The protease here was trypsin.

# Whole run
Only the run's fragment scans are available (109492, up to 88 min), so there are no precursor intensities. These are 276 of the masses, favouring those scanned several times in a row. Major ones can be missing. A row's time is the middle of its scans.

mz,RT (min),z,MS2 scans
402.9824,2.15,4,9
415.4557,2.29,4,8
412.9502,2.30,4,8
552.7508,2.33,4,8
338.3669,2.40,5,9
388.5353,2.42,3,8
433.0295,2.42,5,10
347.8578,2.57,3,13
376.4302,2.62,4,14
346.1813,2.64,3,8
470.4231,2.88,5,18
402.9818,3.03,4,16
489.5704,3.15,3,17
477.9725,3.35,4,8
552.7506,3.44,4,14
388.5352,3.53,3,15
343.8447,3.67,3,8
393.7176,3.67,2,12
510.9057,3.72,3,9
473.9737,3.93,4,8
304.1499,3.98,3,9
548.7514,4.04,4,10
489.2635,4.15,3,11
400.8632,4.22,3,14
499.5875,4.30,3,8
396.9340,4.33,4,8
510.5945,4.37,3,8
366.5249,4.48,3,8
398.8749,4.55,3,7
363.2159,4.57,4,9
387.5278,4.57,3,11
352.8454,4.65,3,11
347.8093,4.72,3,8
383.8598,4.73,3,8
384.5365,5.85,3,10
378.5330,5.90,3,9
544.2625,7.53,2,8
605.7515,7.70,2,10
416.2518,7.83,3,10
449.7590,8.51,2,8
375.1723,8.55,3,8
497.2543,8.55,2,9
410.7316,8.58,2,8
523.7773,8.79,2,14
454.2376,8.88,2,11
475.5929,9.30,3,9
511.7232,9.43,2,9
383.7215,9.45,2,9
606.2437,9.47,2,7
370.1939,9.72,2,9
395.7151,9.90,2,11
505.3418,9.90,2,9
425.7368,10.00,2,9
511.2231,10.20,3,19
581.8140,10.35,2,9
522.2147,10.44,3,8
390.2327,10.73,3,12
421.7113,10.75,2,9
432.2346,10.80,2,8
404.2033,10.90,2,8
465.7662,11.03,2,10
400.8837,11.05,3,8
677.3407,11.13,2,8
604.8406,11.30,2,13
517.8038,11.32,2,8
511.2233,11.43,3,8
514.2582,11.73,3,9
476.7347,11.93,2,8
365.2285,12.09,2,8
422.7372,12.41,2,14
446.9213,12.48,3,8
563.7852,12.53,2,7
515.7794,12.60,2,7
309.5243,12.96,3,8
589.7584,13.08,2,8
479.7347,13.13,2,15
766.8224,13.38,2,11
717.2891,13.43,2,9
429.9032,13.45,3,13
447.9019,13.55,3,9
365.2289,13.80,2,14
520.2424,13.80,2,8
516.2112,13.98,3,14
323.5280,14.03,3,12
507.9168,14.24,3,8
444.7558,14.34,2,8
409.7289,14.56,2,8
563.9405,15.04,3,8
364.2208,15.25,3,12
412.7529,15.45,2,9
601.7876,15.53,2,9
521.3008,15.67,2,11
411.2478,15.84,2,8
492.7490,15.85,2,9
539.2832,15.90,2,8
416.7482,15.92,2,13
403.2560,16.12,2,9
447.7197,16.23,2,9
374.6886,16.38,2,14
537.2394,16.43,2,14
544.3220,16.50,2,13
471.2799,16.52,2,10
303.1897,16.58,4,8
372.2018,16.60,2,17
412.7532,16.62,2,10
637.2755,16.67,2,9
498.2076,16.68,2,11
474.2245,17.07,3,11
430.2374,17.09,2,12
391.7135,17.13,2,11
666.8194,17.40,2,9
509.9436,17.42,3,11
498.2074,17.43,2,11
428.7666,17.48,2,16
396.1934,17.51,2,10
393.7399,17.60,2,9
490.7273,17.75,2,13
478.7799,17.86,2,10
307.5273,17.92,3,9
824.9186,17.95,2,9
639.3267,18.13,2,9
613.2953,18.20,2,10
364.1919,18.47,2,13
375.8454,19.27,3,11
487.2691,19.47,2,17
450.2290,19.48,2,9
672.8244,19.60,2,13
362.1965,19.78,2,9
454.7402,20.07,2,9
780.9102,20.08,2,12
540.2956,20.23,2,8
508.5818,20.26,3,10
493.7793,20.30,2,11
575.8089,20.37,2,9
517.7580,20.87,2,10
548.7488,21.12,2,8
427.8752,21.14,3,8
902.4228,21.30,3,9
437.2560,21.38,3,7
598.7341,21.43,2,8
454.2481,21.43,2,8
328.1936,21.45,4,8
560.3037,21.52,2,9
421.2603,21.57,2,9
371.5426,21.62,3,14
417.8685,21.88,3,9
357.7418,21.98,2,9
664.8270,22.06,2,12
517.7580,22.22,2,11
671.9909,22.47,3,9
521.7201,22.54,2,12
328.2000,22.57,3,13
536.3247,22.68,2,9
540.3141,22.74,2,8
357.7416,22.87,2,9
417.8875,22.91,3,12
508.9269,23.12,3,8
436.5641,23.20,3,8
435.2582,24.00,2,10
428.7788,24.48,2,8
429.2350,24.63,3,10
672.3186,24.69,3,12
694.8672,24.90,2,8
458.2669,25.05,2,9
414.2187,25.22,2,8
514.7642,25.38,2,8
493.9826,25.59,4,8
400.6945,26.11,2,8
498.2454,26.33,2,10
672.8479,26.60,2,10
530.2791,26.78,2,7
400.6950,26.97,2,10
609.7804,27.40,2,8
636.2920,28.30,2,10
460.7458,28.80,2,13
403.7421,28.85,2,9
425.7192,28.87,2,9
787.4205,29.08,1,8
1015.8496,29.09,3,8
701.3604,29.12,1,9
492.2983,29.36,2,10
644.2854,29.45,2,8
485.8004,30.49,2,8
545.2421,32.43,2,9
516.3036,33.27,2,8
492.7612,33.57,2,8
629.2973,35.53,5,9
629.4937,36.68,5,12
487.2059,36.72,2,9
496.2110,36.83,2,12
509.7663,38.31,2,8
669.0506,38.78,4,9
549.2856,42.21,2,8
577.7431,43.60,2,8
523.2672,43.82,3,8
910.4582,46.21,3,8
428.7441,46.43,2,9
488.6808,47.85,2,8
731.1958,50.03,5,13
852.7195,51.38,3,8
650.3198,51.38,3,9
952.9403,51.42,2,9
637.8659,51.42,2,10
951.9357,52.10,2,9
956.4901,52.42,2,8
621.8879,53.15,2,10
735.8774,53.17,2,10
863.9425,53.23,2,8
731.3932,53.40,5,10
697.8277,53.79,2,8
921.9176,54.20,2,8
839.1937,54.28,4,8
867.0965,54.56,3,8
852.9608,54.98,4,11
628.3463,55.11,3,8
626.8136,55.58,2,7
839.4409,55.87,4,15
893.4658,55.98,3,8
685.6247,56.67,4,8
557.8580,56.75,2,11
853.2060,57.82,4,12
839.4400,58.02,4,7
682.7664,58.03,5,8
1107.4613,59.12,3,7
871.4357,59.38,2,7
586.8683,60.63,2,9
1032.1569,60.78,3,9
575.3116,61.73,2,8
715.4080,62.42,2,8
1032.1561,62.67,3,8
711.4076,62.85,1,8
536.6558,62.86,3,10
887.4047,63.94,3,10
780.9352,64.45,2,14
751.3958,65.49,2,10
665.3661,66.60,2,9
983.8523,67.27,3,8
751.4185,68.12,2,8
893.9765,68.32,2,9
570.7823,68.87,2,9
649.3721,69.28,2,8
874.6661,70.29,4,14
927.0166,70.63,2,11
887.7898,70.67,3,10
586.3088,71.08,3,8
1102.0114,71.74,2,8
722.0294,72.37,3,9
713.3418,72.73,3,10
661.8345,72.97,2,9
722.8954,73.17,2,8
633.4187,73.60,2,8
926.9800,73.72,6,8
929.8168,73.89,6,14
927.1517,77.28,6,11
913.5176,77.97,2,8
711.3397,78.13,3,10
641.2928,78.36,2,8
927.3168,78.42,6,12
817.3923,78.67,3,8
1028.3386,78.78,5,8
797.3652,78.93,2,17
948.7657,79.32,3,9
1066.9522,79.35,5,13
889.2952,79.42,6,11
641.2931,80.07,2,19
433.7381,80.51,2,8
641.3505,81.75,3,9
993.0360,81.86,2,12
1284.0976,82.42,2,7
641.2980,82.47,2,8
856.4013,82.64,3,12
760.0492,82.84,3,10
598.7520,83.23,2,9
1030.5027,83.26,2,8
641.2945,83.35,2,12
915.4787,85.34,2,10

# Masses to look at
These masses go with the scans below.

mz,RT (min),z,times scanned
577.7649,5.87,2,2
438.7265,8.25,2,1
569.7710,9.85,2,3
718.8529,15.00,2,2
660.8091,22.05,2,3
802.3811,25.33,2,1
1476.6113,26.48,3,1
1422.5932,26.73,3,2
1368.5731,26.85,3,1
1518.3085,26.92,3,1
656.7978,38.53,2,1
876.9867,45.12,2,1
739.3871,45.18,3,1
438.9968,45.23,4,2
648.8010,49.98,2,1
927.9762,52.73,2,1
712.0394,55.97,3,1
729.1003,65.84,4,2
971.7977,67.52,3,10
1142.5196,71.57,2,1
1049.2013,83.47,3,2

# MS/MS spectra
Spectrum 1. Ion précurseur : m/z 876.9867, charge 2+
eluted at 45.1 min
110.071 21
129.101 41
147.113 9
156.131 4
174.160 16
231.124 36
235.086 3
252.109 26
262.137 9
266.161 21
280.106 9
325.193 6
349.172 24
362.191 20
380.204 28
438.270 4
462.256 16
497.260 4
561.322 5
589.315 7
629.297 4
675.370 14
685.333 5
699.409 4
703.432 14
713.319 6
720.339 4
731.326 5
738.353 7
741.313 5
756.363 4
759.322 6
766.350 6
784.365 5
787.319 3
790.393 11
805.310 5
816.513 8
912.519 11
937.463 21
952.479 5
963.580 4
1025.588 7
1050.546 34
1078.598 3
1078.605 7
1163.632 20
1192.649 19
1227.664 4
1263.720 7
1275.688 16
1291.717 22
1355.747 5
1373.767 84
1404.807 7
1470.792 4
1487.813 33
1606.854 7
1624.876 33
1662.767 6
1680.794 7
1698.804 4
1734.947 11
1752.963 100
Peaks accounted for:
mz,ion
1752.963,precursor
1373.767,y12
129.101,y1-H2O
1050.546,y9
1487.813,y13
1624.876,y14
380.204,b3
252.109,HN internal
349.172,y3
1291.717,b11
110.071,H immonium
266.161,b2
937.463,y8
362.191,b3-H2O
1163.632,y10
1192.649,b10
462.256,y4
675.370,y6
703.432,b6
790.393,y7
147.113,y1
262.137,y2
816.513,b7
1404.807,b12
1078.605,b9
1606.854,b14
1263.720,a11
561.322,y5
1355.747,y12-H2O
438.270,NPLI internal
699.409,PLILFD internal
963.580,b8
1470.792,y13-NH3
Plausible peptides:
#1 KHNPLILFDNVISDK, probability 0.99

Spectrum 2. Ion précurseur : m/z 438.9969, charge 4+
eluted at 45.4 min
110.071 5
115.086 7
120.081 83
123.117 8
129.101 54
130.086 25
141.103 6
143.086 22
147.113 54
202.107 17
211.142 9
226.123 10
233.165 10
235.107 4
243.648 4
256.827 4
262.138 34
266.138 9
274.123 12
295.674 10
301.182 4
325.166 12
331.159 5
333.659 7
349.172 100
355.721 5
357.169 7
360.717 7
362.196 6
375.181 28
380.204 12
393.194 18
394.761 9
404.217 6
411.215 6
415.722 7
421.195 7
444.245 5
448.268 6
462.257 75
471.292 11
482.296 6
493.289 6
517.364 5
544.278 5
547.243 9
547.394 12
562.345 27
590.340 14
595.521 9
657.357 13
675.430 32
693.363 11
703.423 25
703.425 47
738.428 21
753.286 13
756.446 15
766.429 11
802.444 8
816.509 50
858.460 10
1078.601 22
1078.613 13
The same neutral mass as scan 1, at another charge and at about the same time. Shared peaks include that scan's b3, b6, b7, b9, y1, y2, y3 and y4.
Peaks accounted for:
mz,ion
349.172,y3
120.081,F immonium
462.257,y4
129.101,y1-H2O
147.113,y1
816.509,b7
703.425,b6
262.138,y2
675.430,a6
562.345,a5
130.086,y1-NH3
1078.601,b9
590.340,b5
657.357,y6-H2O
380.204,b3
295.674,b5(2+)
362.196,b3-H2O
482.296,b8(2+)
444.245,y4-H2O
331.159,y3-H2O
110.071,H immonium
Plausible peptides:
#1 KHNPLILFDNVISDK, probability 0.99

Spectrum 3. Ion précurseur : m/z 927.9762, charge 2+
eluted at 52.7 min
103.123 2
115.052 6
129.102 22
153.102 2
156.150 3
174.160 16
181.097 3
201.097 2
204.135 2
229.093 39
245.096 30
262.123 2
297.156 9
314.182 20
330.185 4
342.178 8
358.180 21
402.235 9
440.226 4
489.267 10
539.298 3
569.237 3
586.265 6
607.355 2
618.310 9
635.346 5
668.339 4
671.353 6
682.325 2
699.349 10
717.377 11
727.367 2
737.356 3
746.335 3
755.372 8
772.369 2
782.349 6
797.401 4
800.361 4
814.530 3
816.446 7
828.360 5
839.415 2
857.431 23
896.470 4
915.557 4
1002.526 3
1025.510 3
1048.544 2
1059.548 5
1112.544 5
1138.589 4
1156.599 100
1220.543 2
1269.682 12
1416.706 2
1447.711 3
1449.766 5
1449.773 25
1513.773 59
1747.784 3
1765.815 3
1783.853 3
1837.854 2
Peaks accounted for:
mz,ion
1156.599,y11
1513.773,y14
229.093,b3
245.096,PM(+15.99) internal
1449.773,y14-CH4SO
129.102,y1-H2O
358.180,IPM(+15.99) internal
314.182,a4
1269.682,y12
717.377,y7
699.349,b7
489.267,y5
618.310,y6
402.235,y4
342.178,b4
816.446,y8
671.353,a7
586.265,b6
115.052,b2
1059.548,y10
635.346,y12(2+)
668.339,PGWVVE internal
440.226,PGWV internal
539.298,PGWVV internal
1002.526,y9
569.237,b6-NH3
682.325,b7-NH3
201.097,a3
204.135,y2
Plausible peptides:
#1 GGNIPM(+15.99)IPGWVVESPTGK, probability 0.99

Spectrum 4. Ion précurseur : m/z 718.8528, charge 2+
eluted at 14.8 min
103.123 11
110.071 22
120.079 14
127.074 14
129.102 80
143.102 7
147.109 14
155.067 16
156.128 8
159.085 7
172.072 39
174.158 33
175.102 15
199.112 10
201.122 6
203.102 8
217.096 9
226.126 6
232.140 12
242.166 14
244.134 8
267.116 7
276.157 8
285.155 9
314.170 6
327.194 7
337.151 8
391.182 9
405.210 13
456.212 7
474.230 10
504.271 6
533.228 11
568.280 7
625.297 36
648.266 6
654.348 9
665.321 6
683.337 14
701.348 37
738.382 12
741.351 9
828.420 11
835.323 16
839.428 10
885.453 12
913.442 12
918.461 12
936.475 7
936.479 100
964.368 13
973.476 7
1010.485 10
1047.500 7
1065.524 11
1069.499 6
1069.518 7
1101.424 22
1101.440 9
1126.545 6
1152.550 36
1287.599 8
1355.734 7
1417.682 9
Peaks accounted for:
mz,ion
936.479,y9
129.102,y1-H2O
172.072,b2
1152.550,y11
625.297,y6
405.210,y4
918.461,y9-H2O
738.382,y7
1065.524,y10
839.428,y8
285.155,b3
568.280,y5
Plausible peptides:
#1 GNISEPTIGYGSNK, probability 0.99

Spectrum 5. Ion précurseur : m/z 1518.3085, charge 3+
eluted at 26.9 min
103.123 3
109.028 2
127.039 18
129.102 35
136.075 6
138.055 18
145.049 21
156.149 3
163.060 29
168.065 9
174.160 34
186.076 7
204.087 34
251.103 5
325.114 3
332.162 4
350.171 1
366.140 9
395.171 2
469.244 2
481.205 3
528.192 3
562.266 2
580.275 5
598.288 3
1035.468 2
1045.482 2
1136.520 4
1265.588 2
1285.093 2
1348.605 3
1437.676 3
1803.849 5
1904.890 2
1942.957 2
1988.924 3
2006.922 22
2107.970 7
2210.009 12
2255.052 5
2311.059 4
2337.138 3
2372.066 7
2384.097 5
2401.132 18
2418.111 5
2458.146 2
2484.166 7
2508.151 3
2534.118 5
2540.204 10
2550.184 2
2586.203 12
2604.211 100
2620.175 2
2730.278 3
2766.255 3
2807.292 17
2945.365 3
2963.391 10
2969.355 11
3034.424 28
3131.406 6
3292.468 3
Peaks accounted for:
mz,ion
2604.211,Y1
129.102,y1-H2O
204.087,HexNAc
2401.132,Y0
138.055,HexNAc fragment
2807.292,Y2
2969.355,Y3
168.065,HexNAc-2H2O
366.140,HexHexNAc
186.076,HexNAc-H2O
3131.406,Y4
136.075,Y immonium
580.275,b5-H2O
1803.849,y17
251.103,SY internal
332.162,b3-H2O
1136.520,y10
598.288,b5
528.192,Hex2HexNAc
1035.468,y9
1904.890,y18
350.171,b3
Plausible peptides:
#1 VSYFTPGSAQN(+2149.77)LTFM(+15.99)NHQGGTK isolated at M+2, probability 0.90

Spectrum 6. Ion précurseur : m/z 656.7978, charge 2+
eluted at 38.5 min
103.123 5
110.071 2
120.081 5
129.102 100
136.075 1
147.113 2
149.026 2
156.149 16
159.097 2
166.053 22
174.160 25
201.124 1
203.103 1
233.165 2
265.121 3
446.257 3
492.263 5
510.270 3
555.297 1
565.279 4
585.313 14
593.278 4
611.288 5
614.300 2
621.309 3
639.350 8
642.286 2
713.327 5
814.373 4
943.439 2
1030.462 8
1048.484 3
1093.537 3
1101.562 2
Peaks accounted for:
mz,ion
166.053,y1
1030.462,b9-H2O
120.081,F immonium
713.327,b6
814.373,b7
265.121,y2
1048.484,b9
642.286,b5
943.439,b8-H2O
110.071,H immonium
233.165,a2
201.124,y2-CH4SO
Plausible peptides:
#1 LFDEHATFSVM(+15.99), probability 0.99

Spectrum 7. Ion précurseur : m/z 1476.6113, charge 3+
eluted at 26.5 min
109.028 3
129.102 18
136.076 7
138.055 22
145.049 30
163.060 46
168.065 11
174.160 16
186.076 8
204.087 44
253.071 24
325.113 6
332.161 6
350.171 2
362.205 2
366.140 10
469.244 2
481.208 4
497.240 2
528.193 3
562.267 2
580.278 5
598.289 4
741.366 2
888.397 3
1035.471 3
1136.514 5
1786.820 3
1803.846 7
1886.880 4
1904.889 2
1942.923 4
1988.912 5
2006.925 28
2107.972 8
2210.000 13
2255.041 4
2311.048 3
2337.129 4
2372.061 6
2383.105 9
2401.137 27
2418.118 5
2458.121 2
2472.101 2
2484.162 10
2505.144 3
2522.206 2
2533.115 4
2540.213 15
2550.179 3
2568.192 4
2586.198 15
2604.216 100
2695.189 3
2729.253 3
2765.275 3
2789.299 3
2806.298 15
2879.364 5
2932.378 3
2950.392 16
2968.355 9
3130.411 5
Peaks accounted for:
mz,ion
2604.216,Y1
204.087,HexNAc
2401.137,Y0
138.055,HexNAc fragment
129.102,y1-H2O
168.065,HexNAc-2H2O
366.140,HexHexNAc
186.076,HexNAc-H2O
136.076,Y immonium
1803.846,y17
332.161,b3-H2O
580.278,b5-H2O
1136.514,y10
2255.041,b21
1886.880,y18-H2O
598.289,b5
528.193,Hex2HexNAc
1035.471,y9
1786.820,y17-NH3
888.397,y8
469.244,a4
1904.889,y18
362.205,y4
497.240,b4
741.366,y7
350.171,b3
Plausible peptides:
#1 VSYFTPGSAQN(+2026.69)LTFM(+15.99)NHQGGTK, probability 0.90

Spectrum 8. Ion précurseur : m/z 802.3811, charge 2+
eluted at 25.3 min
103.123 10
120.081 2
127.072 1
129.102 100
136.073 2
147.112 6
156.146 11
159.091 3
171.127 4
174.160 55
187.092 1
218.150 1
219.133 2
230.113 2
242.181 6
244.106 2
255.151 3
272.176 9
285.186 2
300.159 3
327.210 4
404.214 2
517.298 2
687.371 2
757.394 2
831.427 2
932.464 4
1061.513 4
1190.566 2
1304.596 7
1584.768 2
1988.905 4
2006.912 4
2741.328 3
Peaks accounted for:
mz,ion
129.102,y1-H2O
272.176,a2
1304.596,y12
147.112,y1
932.464,y9
1061.513,y10
159.091,W immonium
1190.566,y11
831.427,y8
404.214,y4
517.298,y5
218.150,y2
Plausible peptides:
#1 WINEETNEALGEAK, probability 0.99

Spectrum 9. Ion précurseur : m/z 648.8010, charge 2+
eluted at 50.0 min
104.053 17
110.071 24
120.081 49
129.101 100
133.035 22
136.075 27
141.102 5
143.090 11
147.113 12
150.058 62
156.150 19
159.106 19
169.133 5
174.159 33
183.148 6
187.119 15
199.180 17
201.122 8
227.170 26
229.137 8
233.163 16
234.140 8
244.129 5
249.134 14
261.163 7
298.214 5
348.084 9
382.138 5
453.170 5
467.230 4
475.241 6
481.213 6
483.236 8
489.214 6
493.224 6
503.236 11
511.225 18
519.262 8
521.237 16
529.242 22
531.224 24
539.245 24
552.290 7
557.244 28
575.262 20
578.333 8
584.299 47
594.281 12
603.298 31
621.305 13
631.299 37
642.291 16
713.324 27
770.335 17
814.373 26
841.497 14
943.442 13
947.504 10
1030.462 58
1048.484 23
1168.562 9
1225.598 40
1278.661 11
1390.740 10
Compared with scan 6, this peptide measures about 15.99 Da lighter. The peaks in common include scan 6's b5, b6, b7 and b9. Moved by the same mass: scan 6's y1 to 150.058.
Peaks accounted for:
mz,ion
150.058,y1
1030.462,b9-H2O
120.081,F immonium
713.324,b6
814.373,b7
110.071,H immonium
1048.484,b9
104.053,M immonium
233.163,a2
642.291,b5
943.442,b8-H2O
483.236,y4
261.163,b2
382.138,DEH internal
Plausible peptides:
#1 LFDEHATFSVM, probability 0.99

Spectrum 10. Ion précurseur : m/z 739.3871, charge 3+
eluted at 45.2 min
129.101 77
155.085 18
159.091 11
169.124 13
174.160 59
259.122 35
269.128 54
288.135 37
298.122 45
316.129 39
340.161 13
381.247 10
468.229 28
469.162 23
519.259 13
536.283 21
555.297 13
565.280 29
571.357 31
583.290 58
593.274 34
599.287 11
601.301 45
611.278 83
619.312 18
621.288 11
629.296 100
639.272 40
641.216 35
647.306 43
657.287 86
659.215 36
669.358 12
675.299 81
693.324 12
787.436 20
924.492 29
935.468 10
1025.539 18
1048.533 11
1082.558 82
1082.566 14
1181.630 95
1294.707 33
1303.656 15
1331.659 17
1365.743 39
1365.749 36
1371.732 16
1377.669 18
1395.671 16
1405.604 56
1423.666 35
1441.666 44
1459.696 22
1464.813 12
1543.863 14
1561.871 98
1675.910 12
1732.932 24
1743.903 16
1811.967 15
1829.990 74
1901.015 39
Peaks accounted for:
mz,ion
1561.871,y15
1181.630,y11
1082.558,y10
1829.990,y18
298.122,b2-H2O
1901.015,y19
316.129,b2
288.135,a2
1365.749,y13
1294.707,y12
571.357,y5
924.492,y8
1732.932,y17
536.283,PGNPVA internal
787.436,y7
1025.539,y9
1811.967,y18-H2O
1543.863,y15-H2O
340.161,THT internal
1464.813,y14
669.358,y6-NH3
1675.910,y16
159.091,W immonium
381.247,PVAI internal
Plausible peptides:
#1 EWAPGNPVAIVGTHTDSPVLR, probability 0.99

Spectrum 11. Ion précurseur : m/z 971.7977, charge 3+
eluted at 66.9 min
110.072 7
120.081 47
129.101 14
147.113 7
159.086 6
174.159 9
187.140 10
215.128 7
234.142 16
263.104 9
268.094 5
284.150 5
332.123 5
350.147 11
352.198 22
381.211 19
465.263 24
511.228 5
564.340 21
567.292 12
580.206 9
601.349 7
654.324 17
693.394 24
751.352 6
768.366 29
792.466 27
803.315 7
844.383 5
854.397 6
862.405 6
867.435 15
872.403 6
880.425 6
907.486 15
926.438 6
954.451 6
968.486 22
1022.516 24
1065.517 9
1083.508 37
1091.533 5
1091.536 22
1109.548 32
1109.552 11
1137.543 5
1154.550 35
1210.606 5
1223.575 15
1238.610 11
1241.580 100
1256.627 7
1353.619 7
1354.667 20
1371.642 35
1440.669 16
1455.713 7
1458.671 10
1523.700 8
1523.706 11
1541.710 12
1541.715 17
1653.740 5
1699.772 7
Peaks accounted for:
mz,ion
1241.580,y11
120.081,F immonium
1083.508,y9
1154.550,y10
1371.642,b12
1109.548,b10
768.366,y6
792.466,b7
693.394,b6
1022.516,b9
352.198,b3
968.486,y8
1091.536,b10-H2O
1354.667,y12
381.211,y3
654.324,y5
234.142,y2
1440.669,b13-H2O
867.435,y7
1223.575,y11-H2O
907.486,b8
129.101,y1-H2O
1541.710,b14-H2O
567.292,y4
1238.610,b11-H2O
1458.671,b13
263.104,FD internal
1353.619,b12-H2O
110.072,H immonium
1256.627,b11
1455.713,y13
147.113,y1
880.425,b16(2+)
284.150,y4(2+)
Plausible peptides:
#1 TIHIVEVDDSFDSTISADTVNSWFSK, probability 0.99

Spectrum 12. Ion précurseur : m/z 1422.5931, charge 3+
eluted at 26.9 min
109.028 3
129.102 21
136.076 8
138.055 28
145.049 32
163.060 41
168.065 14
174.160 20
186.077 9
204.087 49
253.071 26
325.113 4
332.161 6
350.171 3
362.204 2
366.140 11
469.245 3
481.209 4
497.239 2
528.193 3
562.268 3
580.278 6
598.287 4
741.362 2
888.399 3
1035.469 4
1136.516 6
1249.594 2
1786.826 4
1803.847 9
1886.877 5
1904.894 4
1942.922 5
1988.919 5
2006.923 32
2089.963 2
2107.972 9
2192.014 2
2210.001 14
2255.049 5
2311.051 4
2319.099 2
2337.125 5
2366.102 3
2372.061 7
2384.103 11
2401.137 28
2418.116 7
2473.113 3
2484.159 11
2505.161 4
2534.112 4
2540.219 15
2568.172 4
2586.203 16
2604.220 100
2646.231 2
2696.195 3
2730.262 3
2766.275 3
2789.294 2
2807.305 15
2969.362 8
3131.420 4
Peaks accounted for:
mz,ion
2604.220,Y1
204.087,HexNAc
2401.137,Y0
138.055,HexNAc fragment
129.102,y1-H2O
2807.305,Y2
168.065,HexNAc-2H2O
366.140,HexHexNAc
186.077,HexNAc-H2O
1803.847,y17
136.076,Y immonium
332.161,b3-H2O
580.278,b5-H2O
1136.516,y10
1886.877,y18-H2O
1035.469,y9
598.287,b5
1786.826,y17-NH3
1904.894,y18
528.193,Hex2HexNAc
469.245,a4
888.399,y8
350.171,b3
2089.963,b20-CH4SO
497.239,b4
362.204,y4
1249.594,y11
741.362,y7
Plausible peptides:
#1 VSYFTPGSAQN(+1864.63)LTFM(+15.99)NHQGGTK, probability 0.90

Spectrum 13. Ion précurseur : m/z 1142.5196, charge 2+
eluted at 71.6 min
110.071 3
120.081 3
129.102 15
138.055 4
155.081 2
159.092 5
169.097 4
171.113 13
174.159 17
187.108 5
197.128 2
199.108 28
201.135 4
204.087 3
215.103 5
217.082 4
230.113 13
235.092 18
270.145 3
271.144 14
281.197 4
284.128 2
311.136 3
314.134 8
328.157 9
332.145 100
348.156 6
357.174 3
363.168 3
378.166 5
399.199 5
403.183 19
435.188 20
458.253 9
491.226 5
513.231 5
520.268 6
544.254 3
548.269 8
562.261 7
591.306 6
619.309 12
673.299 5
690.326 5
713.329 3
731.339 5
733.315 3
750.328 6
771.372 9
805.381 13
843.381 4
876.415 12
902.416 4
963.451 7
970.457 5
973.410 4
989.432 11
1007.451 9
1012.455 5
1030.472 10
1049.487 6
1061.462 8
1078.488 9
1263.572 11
Peaks accounted for:
mz,ion
332.145,y3
199.108,PT internal
435.188,b4
403.183,y4
235.092,y2
171.113,GI internal
805.381,b7
619.309,b6
876.415,b8
1263.572,b11
548.269,b5
314.134,y3-H2O
963.451,b9
215.103,b2
513.231,y5-H2O
159.092,W immonium
187.108,a2
491.226,QYAQ internal
378.166,b3
399.199,AQQA internal
217.082,y2-H2O
169.097,AP internal
363.168,QYA internal
270.145,APT internal
Plausible peptides:
#1 DVYGIAWASNWQYAQQAPTD, probability 0.99

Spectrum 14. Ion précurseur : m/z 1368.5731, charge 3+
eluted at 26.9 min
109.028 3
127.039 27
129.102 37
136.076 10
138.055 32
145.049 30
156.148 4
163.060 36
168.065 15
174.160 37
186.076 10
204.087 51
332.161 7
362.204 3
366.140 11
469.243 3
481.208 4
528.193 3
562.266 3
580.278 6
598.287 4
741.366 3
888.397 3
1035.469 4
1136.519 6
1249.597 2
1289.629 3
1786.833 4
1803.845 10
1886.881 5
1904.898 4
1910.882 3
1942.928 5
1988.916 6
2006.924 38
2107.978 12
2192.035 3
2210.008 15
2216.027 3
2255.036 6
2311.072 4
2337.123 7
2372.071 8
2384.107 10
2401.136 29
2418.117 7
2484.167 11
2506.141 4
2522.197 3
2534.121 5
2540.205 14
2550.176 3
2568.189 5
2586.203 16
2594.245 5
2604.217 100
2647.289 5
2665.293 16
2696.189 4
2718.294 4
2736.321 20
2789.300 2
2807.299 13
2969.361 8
Peaks accounted for:
mz,ion
2604.217,Y1
204.087,HexNAc
129.102,y1-H2O
138.055,HexNAc fragment
2401.136,Y0
168.065,HexNAc-2H2O
2807.299,Y2
366.140,HexHexNAc
186.076,HexNAc-H2O
136.076,Y immonium
1803.845,y17
2969.361,Y3
332.161,b3-H2O
1136.519,y10
2255.036,b21
580.278,b5-H2O
1886.881,y18-H2O
1035.469,y9
1786.833,y17-NH3
1904.898,y18
598.287,b5
528.193,Hex2HexNAc
888.397,y8
362.204,y4
741.366,y7
1249.597,y11
Plausible peptides:
#1 VSYFTPGSAQN(+1702.58)LTFM(+15.99)NHQGGTK, probability 0.90

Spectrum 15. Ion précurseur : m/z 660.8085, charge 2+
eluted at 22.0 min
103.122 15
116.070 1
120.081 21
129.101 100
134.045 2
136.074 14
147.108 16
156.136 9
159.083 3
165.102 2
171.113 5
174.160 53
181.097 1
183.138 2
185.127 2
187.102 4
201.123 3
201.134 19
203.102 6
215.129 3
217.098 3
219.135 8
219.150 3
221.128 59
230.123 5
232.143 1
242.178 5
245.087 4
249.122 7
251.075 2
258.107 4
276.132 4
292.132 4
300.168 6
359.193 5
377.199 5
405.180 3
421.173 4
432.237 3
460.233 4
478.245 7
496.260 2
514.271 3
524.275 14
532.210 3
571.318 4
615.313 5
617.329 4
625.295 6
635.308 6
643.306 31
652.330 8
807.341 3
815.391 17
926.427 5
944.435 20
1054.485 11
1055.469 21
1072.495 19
Peaks accounted for:
mz,ion
129.101,y1-H2O
221.128,a2
120.081,F immonium
1055.469,y8-NH3
944.435,y7
1072.495,y8
815.391,y6
524.275,y4
136.074,Y immonium
1054.485,y8-H2O
652.330,y5
249.122,b2
635.308,y5-NH3
926.427,y7-H2O
377.199,y3
359.193,y3-H2O
421.173,QEY internal
Plausible peptides:
#1 TFQEYQFETK, probability 0.99

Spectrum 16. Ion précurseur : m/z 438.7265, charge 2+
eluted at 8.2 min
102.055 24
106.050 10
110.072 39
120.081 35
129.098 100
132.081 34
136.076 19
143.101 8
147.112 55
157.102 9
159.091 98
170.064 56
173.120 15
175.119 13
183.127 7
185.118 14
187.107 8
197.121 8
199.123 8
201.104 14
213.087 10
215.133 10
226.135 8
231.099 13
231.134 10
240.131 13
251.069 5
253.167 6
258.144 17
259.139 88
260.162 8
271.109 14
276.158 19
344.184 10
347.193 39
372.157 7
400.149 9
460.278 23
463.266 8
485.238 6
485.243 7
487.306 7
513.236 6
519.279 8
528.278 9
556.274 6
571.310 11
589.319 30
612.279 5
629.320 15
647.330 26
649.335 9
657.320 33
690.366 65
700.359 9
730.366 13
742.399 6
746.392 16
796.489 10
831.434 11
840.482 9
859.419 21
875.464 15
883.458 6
Peaks accounted for:
mz,ion
159.091,W immonium
690.366,y6
147.112,y1
347.193,y3
589.319,y5
102.055,E immonium
460.278,y4
276.158,y2
258.144,y2-H2O
571.310,y5-H2O
344.184,TEI internal
Plausible peptides:
#1 WTEIAEK, probability 0.98

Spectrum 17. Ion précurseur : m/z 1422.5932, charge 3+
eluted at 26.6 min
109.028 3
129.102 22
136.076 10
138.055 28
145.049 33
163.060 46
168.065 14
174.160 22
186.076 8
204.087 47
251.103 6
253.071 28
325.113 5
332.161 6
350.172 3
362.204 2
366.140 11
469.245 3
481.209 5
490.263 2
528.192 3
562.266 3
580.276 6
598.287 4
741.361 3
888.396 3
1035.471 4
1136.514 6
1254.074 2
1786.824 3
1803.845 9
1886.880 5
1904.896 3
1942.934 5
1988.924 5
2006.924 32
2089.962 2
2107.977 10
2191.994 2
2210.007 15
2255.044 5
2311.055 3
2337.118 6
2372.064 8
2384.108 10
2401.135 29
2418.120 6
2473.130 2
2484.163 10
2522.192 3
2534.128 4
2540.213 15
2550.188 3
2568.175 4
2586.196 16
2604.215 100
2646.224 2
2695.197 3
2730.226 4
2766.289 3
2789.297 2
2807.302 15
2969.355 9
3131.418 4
Peaks accounted for:
mz,ion
2604.215,Y1
204.087,HexNAc
2401.135,Y0
138.055,HexNAc fragment
129.102,y1-H2O
2807.302,Y2
168.065,HexNAc-2H2O
366.140,HexHexNAc
136.076,Y immonium
1803.845,y17
2969.355,Y3
186.076,HexNAc-H2O
332.161,b3-H2O
251.103,SY internal
1136.514,y10
580.276,b5-H2O
2255.044,b21
1886.880,y18-H2O
598.287,b5
3131.418,Y4
1035.471,y9
1786.824,y17-NH3
1904.896,y18
528.192,Hex2HexNAc
350.172,b3
741.361,y7
888.396,y8
362.204,y4
490.263,y5
Plausible peptides:
#1 VSYFTPGSAQN(+1864.63)LTFM(+15.99)NHQGGTK, probability 0.90

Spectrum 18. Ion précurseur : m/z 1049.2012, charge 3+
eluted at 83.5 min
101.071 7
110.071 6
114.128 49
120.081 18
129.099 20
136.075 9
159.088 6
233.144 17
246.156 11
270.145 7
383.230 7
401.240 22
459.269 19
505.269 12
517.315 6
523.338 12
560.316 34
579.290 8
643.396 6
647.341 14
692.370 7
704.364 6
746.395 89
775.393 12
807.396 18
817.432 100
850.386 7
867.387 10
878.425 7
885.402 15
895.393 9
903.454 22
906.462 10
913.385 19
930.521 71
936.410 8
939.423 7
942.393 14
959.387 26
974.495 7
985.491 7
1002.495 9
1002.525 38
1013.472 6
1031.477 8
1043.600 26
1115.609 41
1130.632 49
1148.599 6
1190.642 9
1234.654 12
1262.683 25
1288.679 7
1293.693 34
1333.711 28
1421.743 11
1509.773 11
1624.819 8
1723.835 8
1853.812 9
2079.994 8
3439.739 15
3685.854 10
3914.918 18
Peaks accounted for:
mz,ion
817.432,y7
746.395,y6
930.521,y8
1130.632,y10
1115.609,b10
1002.525,b9
560.316,y5
1293.693,y11
1333.711,b12
1043.600,y9
1262.683,b11
903.454,b8
459.269,y4
120.081,F immonium
647.341,b5
775.393,b7
246.156,y2
1509.773,y13
136.075,Y immonium
1723.835,b16
101.071,Q immonium
985.491,b9-NH3
704.364,b6
Plausible peptides:
#1 KFEEIGAQVLFASTDSEYSLLAWTNVAR, probability 0.99

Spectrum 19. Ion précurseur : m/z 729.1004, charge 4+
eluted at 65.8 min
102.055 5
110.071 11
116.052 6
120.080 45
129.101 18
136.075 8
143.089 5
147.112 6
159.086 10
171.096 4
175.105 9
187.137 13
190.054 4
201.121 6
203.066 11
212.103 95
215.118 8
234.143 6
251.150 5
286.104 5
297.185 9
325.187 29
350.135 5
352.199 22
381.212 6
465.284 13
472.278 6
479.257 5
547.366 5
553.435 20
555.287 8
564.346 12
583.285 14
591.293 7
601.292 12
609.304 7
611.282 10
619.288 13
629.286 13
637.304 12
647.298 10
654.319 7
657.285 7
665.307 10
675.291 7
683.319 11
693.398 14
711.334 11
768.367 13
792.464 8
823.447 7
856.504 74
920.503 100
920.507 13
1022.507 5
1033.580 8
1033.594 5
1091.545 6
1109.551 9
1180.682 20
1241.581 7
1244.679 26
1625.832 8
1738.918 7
The same neutral mass as scan 11, in a different charge state. Recurring here: scan 11's b9, b10, y1, y2, y3, y5, y6 and y11.
Peaks accounted for:
mz,ion
120.080,F immonium
352.199,b3
129.101,y1-H2O
693.398,b6
768.367,y6
465.284,b4
564.346,b5
637.304,y5-NH3
110.071,H immonium
1109.551,b10
555.287,b10(2+)
792.464,b7
654.319,y5
1241.581,y11
1091.545,b10-H2O
234.143,y2
381.212,y3
147.112,y1
1022.507,b9
102.055,E immonium
350.135,DSF internal
Plausible peptides:
#1 TIHIVEVDDSFDSTISADTVNSWFSK, probability 0.99

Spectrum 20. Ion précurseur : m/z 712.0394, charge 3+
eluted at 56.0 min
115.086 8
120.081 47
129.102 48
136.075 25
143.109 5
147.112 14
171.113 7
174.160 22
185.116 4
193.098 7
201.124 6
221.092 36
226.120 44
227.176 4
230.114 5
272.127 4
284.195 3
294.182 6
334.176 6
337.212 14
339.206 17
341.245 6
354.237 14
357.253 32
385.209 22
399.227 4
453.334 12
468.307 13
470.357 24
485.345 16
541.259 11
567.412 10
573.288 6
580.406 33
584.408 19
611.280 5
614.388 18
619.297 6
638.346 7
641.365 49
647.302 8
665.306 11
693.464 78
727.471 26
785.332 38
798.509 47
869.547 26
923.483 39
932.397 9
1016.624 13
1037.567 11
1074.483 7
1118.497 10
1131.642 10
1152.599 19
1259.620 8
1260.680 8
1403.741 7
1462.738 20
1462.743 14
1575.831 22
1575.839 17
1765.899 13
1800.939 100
Peaks accounted for:
mz,ion
1800.939,y16
129.102,y1-H2O
798.509,y7
120.081,F immonium
221.092,b2
357.253,y3
727.471,y6
869.547,y8
136.075,Y immonium
1575.831,y14
385.209,AALE internal
614.388,y5
339.206,LPQ internal
485.345,y4
147.112,y1
1462.743,y13
1016.624,y9
541.259,PQLSD internal
1131.642,y10
1118.497,b10
1260.680,y11
193.098,a2
334.176,b3
Plausible peptides:
#1 YGLPQLSDEDFAALEKPLK, probability 0.99

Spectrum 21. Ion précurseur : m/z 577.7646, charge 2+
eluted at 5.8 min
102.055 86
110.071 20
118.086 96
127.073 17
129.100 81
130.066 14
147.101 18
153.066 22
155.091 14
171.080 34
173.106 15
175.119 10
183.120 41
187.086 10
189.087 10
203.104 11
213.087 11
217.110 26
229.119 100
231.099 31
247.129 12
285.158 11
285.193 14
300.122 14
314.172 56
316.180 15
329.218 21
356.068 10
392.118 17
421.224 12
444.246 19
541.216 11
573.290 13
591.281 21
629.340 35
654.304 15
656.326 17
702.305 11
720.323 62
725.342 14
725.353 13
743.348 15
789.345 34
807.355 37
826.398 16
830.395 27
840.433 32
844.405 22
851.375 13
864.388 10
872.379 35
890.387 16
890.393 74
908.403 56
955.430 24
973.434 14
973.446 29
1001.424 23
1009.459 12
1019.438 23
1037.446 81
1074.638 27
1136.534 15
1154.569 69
Peaks accounted for:
mz,ion
229.119,y2-H2O
118.086,y1
102.055,E immonium
1037.446,b9
890.393,b8-H2O
720.323,b6
908.403,b8
807.355,b7
789.345,b7-H2O
973.446,b9-CH4SO
1019.438,b9-H2O
844.405,b8-CH4SO
329.218,b3
591.281,b5
444.246,b4
656.326,b6-CH4SO
247.129,y2
Plausible peptides:
#1 KTVDM(+15.99)ESTEV, probability 0.99

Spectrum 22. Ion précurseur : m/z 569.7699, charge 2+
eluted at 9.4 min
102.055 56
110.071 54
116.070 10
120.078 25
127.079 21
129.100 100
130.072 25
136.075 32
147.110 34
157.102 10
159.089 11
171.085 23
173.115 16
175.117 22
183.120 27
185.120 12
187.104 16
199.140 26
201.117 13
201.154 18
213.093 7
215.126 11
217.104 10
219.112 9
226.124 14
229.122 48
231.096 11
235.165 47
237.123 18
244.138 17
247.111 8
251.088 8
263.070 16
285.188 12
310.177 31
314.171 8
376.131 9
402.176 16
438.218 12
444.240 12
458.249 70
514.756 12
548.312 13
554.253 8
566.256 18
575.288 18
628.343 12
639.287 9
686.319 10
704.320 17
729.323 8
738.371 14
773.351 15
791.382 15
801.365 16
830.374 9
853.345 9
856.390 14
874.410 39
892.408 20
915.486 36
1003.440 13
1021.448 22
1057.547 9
Against scan 21, the neutral mass is about 15.99 Da lighter. The peaks in common include that scan's b4. Moved by the same mass: that scan's b5 to 575.288, b6 to 704.320, b8 to 892.408, b9 to 1021.448.
Peaks accounted for:
mz,ion
102.055,E immonium
229.122,y2-H2O
874.410,b8-H2O
1021.448,b9
892.408,b8
575.288,b5
704.320,b6
773.351,b7-H2O
1003.440,b9-H2O
444.240,b4
686.319,b6-H2O
Plausible peptides:
#1 KTVDMESTEV, probability 0.99

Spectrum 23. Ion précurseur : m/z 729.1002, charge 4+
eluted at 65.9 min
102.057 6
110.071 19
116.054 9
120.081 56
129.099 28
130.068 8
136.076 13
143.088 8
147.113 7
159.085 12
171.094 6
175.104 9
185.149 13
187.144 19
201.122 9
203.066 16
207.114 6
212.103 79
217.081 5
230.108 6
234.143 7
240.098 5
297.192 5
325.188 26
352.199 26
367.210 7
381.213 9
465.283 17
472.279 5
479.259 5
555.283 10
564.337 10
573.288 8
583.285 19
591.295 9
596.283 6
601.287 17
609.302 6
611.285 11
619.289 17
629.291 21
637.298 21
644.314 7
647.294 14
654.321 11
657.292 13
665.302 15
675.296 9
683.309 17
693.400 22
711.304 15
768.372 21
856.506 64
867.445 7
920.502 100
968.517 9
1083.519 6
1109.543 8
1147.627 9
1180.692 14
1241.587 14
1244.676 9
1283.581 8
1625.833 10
Same neutral mass as scan 11, at another charge. Shared peaks include that scan's y1, y2, y3, y5, y6, y7, y9 and y11.
Peaks accounted for:
mz,ion
120.081,F immonium
352.199,b3
693.400,b6
768.372,y6
637.298,y5-NH3
110.071,H immonium
187.144,a2
465.283,b4
1241.587,y11
654.321,y5
555.283,b10(2+)
381.213,y3
1109.543,b10
147.113,y1
234.143,y2
867.445,y7
1083.519,y9
102.057,E immonium
Plausible peptides:
#1 TIHIVEVDDSFDSTISADTVNSWFSK, probability 0.90

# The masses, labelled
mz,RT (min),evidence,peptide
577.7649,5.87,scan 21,KTVDM(+15.99)ESTEV
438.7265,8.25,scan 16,WTEIAEK
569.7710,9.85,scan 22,KTVDMESTEV
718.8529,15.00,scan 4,GNISEPTIGYGSNK
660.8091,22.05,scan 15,TFQEYQFETK
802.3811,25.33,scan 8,WINEETNEALGEAK
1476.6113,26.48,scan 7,VSYFTPGSAQN(+2026.69)LTFM(+15.99)NHQGGTK
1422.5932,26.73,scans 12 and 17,VSYFTPGSAQN(+1864.63)LTFM(+15.99)NHQGGTK
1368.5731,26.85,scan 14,VSYFTPGSAQN(+1702.58)LTFM(+15.99)NHQGGTK
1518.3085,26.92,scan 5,VSYFTPGSAQN(+2149.77)LTFM(+15.99)NHQGGTK isolated at M+2
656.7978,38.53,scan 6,LFDEHATFSVM(+15.99)
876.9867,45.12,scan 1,KHNPLILFDNVISDK
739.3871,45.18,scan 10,EWAPGNPVAIVGTHTDSPVLR
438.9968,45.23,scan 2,KHNPLILFDNVISDK
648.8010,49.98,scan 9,LFDEHATFSVM
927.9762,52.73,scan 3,GGNIPM(+15.99)IPGWVVESPTGK
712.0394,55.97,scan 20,YGLPQLSDEDFAALEKPLK
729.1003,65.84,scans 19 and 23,TIHIVEVDDSFDSTISADTVNSWFSK
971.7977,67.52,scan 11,TIHIVEVDDSFDSTISADTVNSWFSK
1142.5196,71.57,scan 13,DVYGIAWASNWQYAQQAPTD
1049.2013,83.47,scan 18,KFEEIGAQVLFASTDSEYSLLAWTNVAR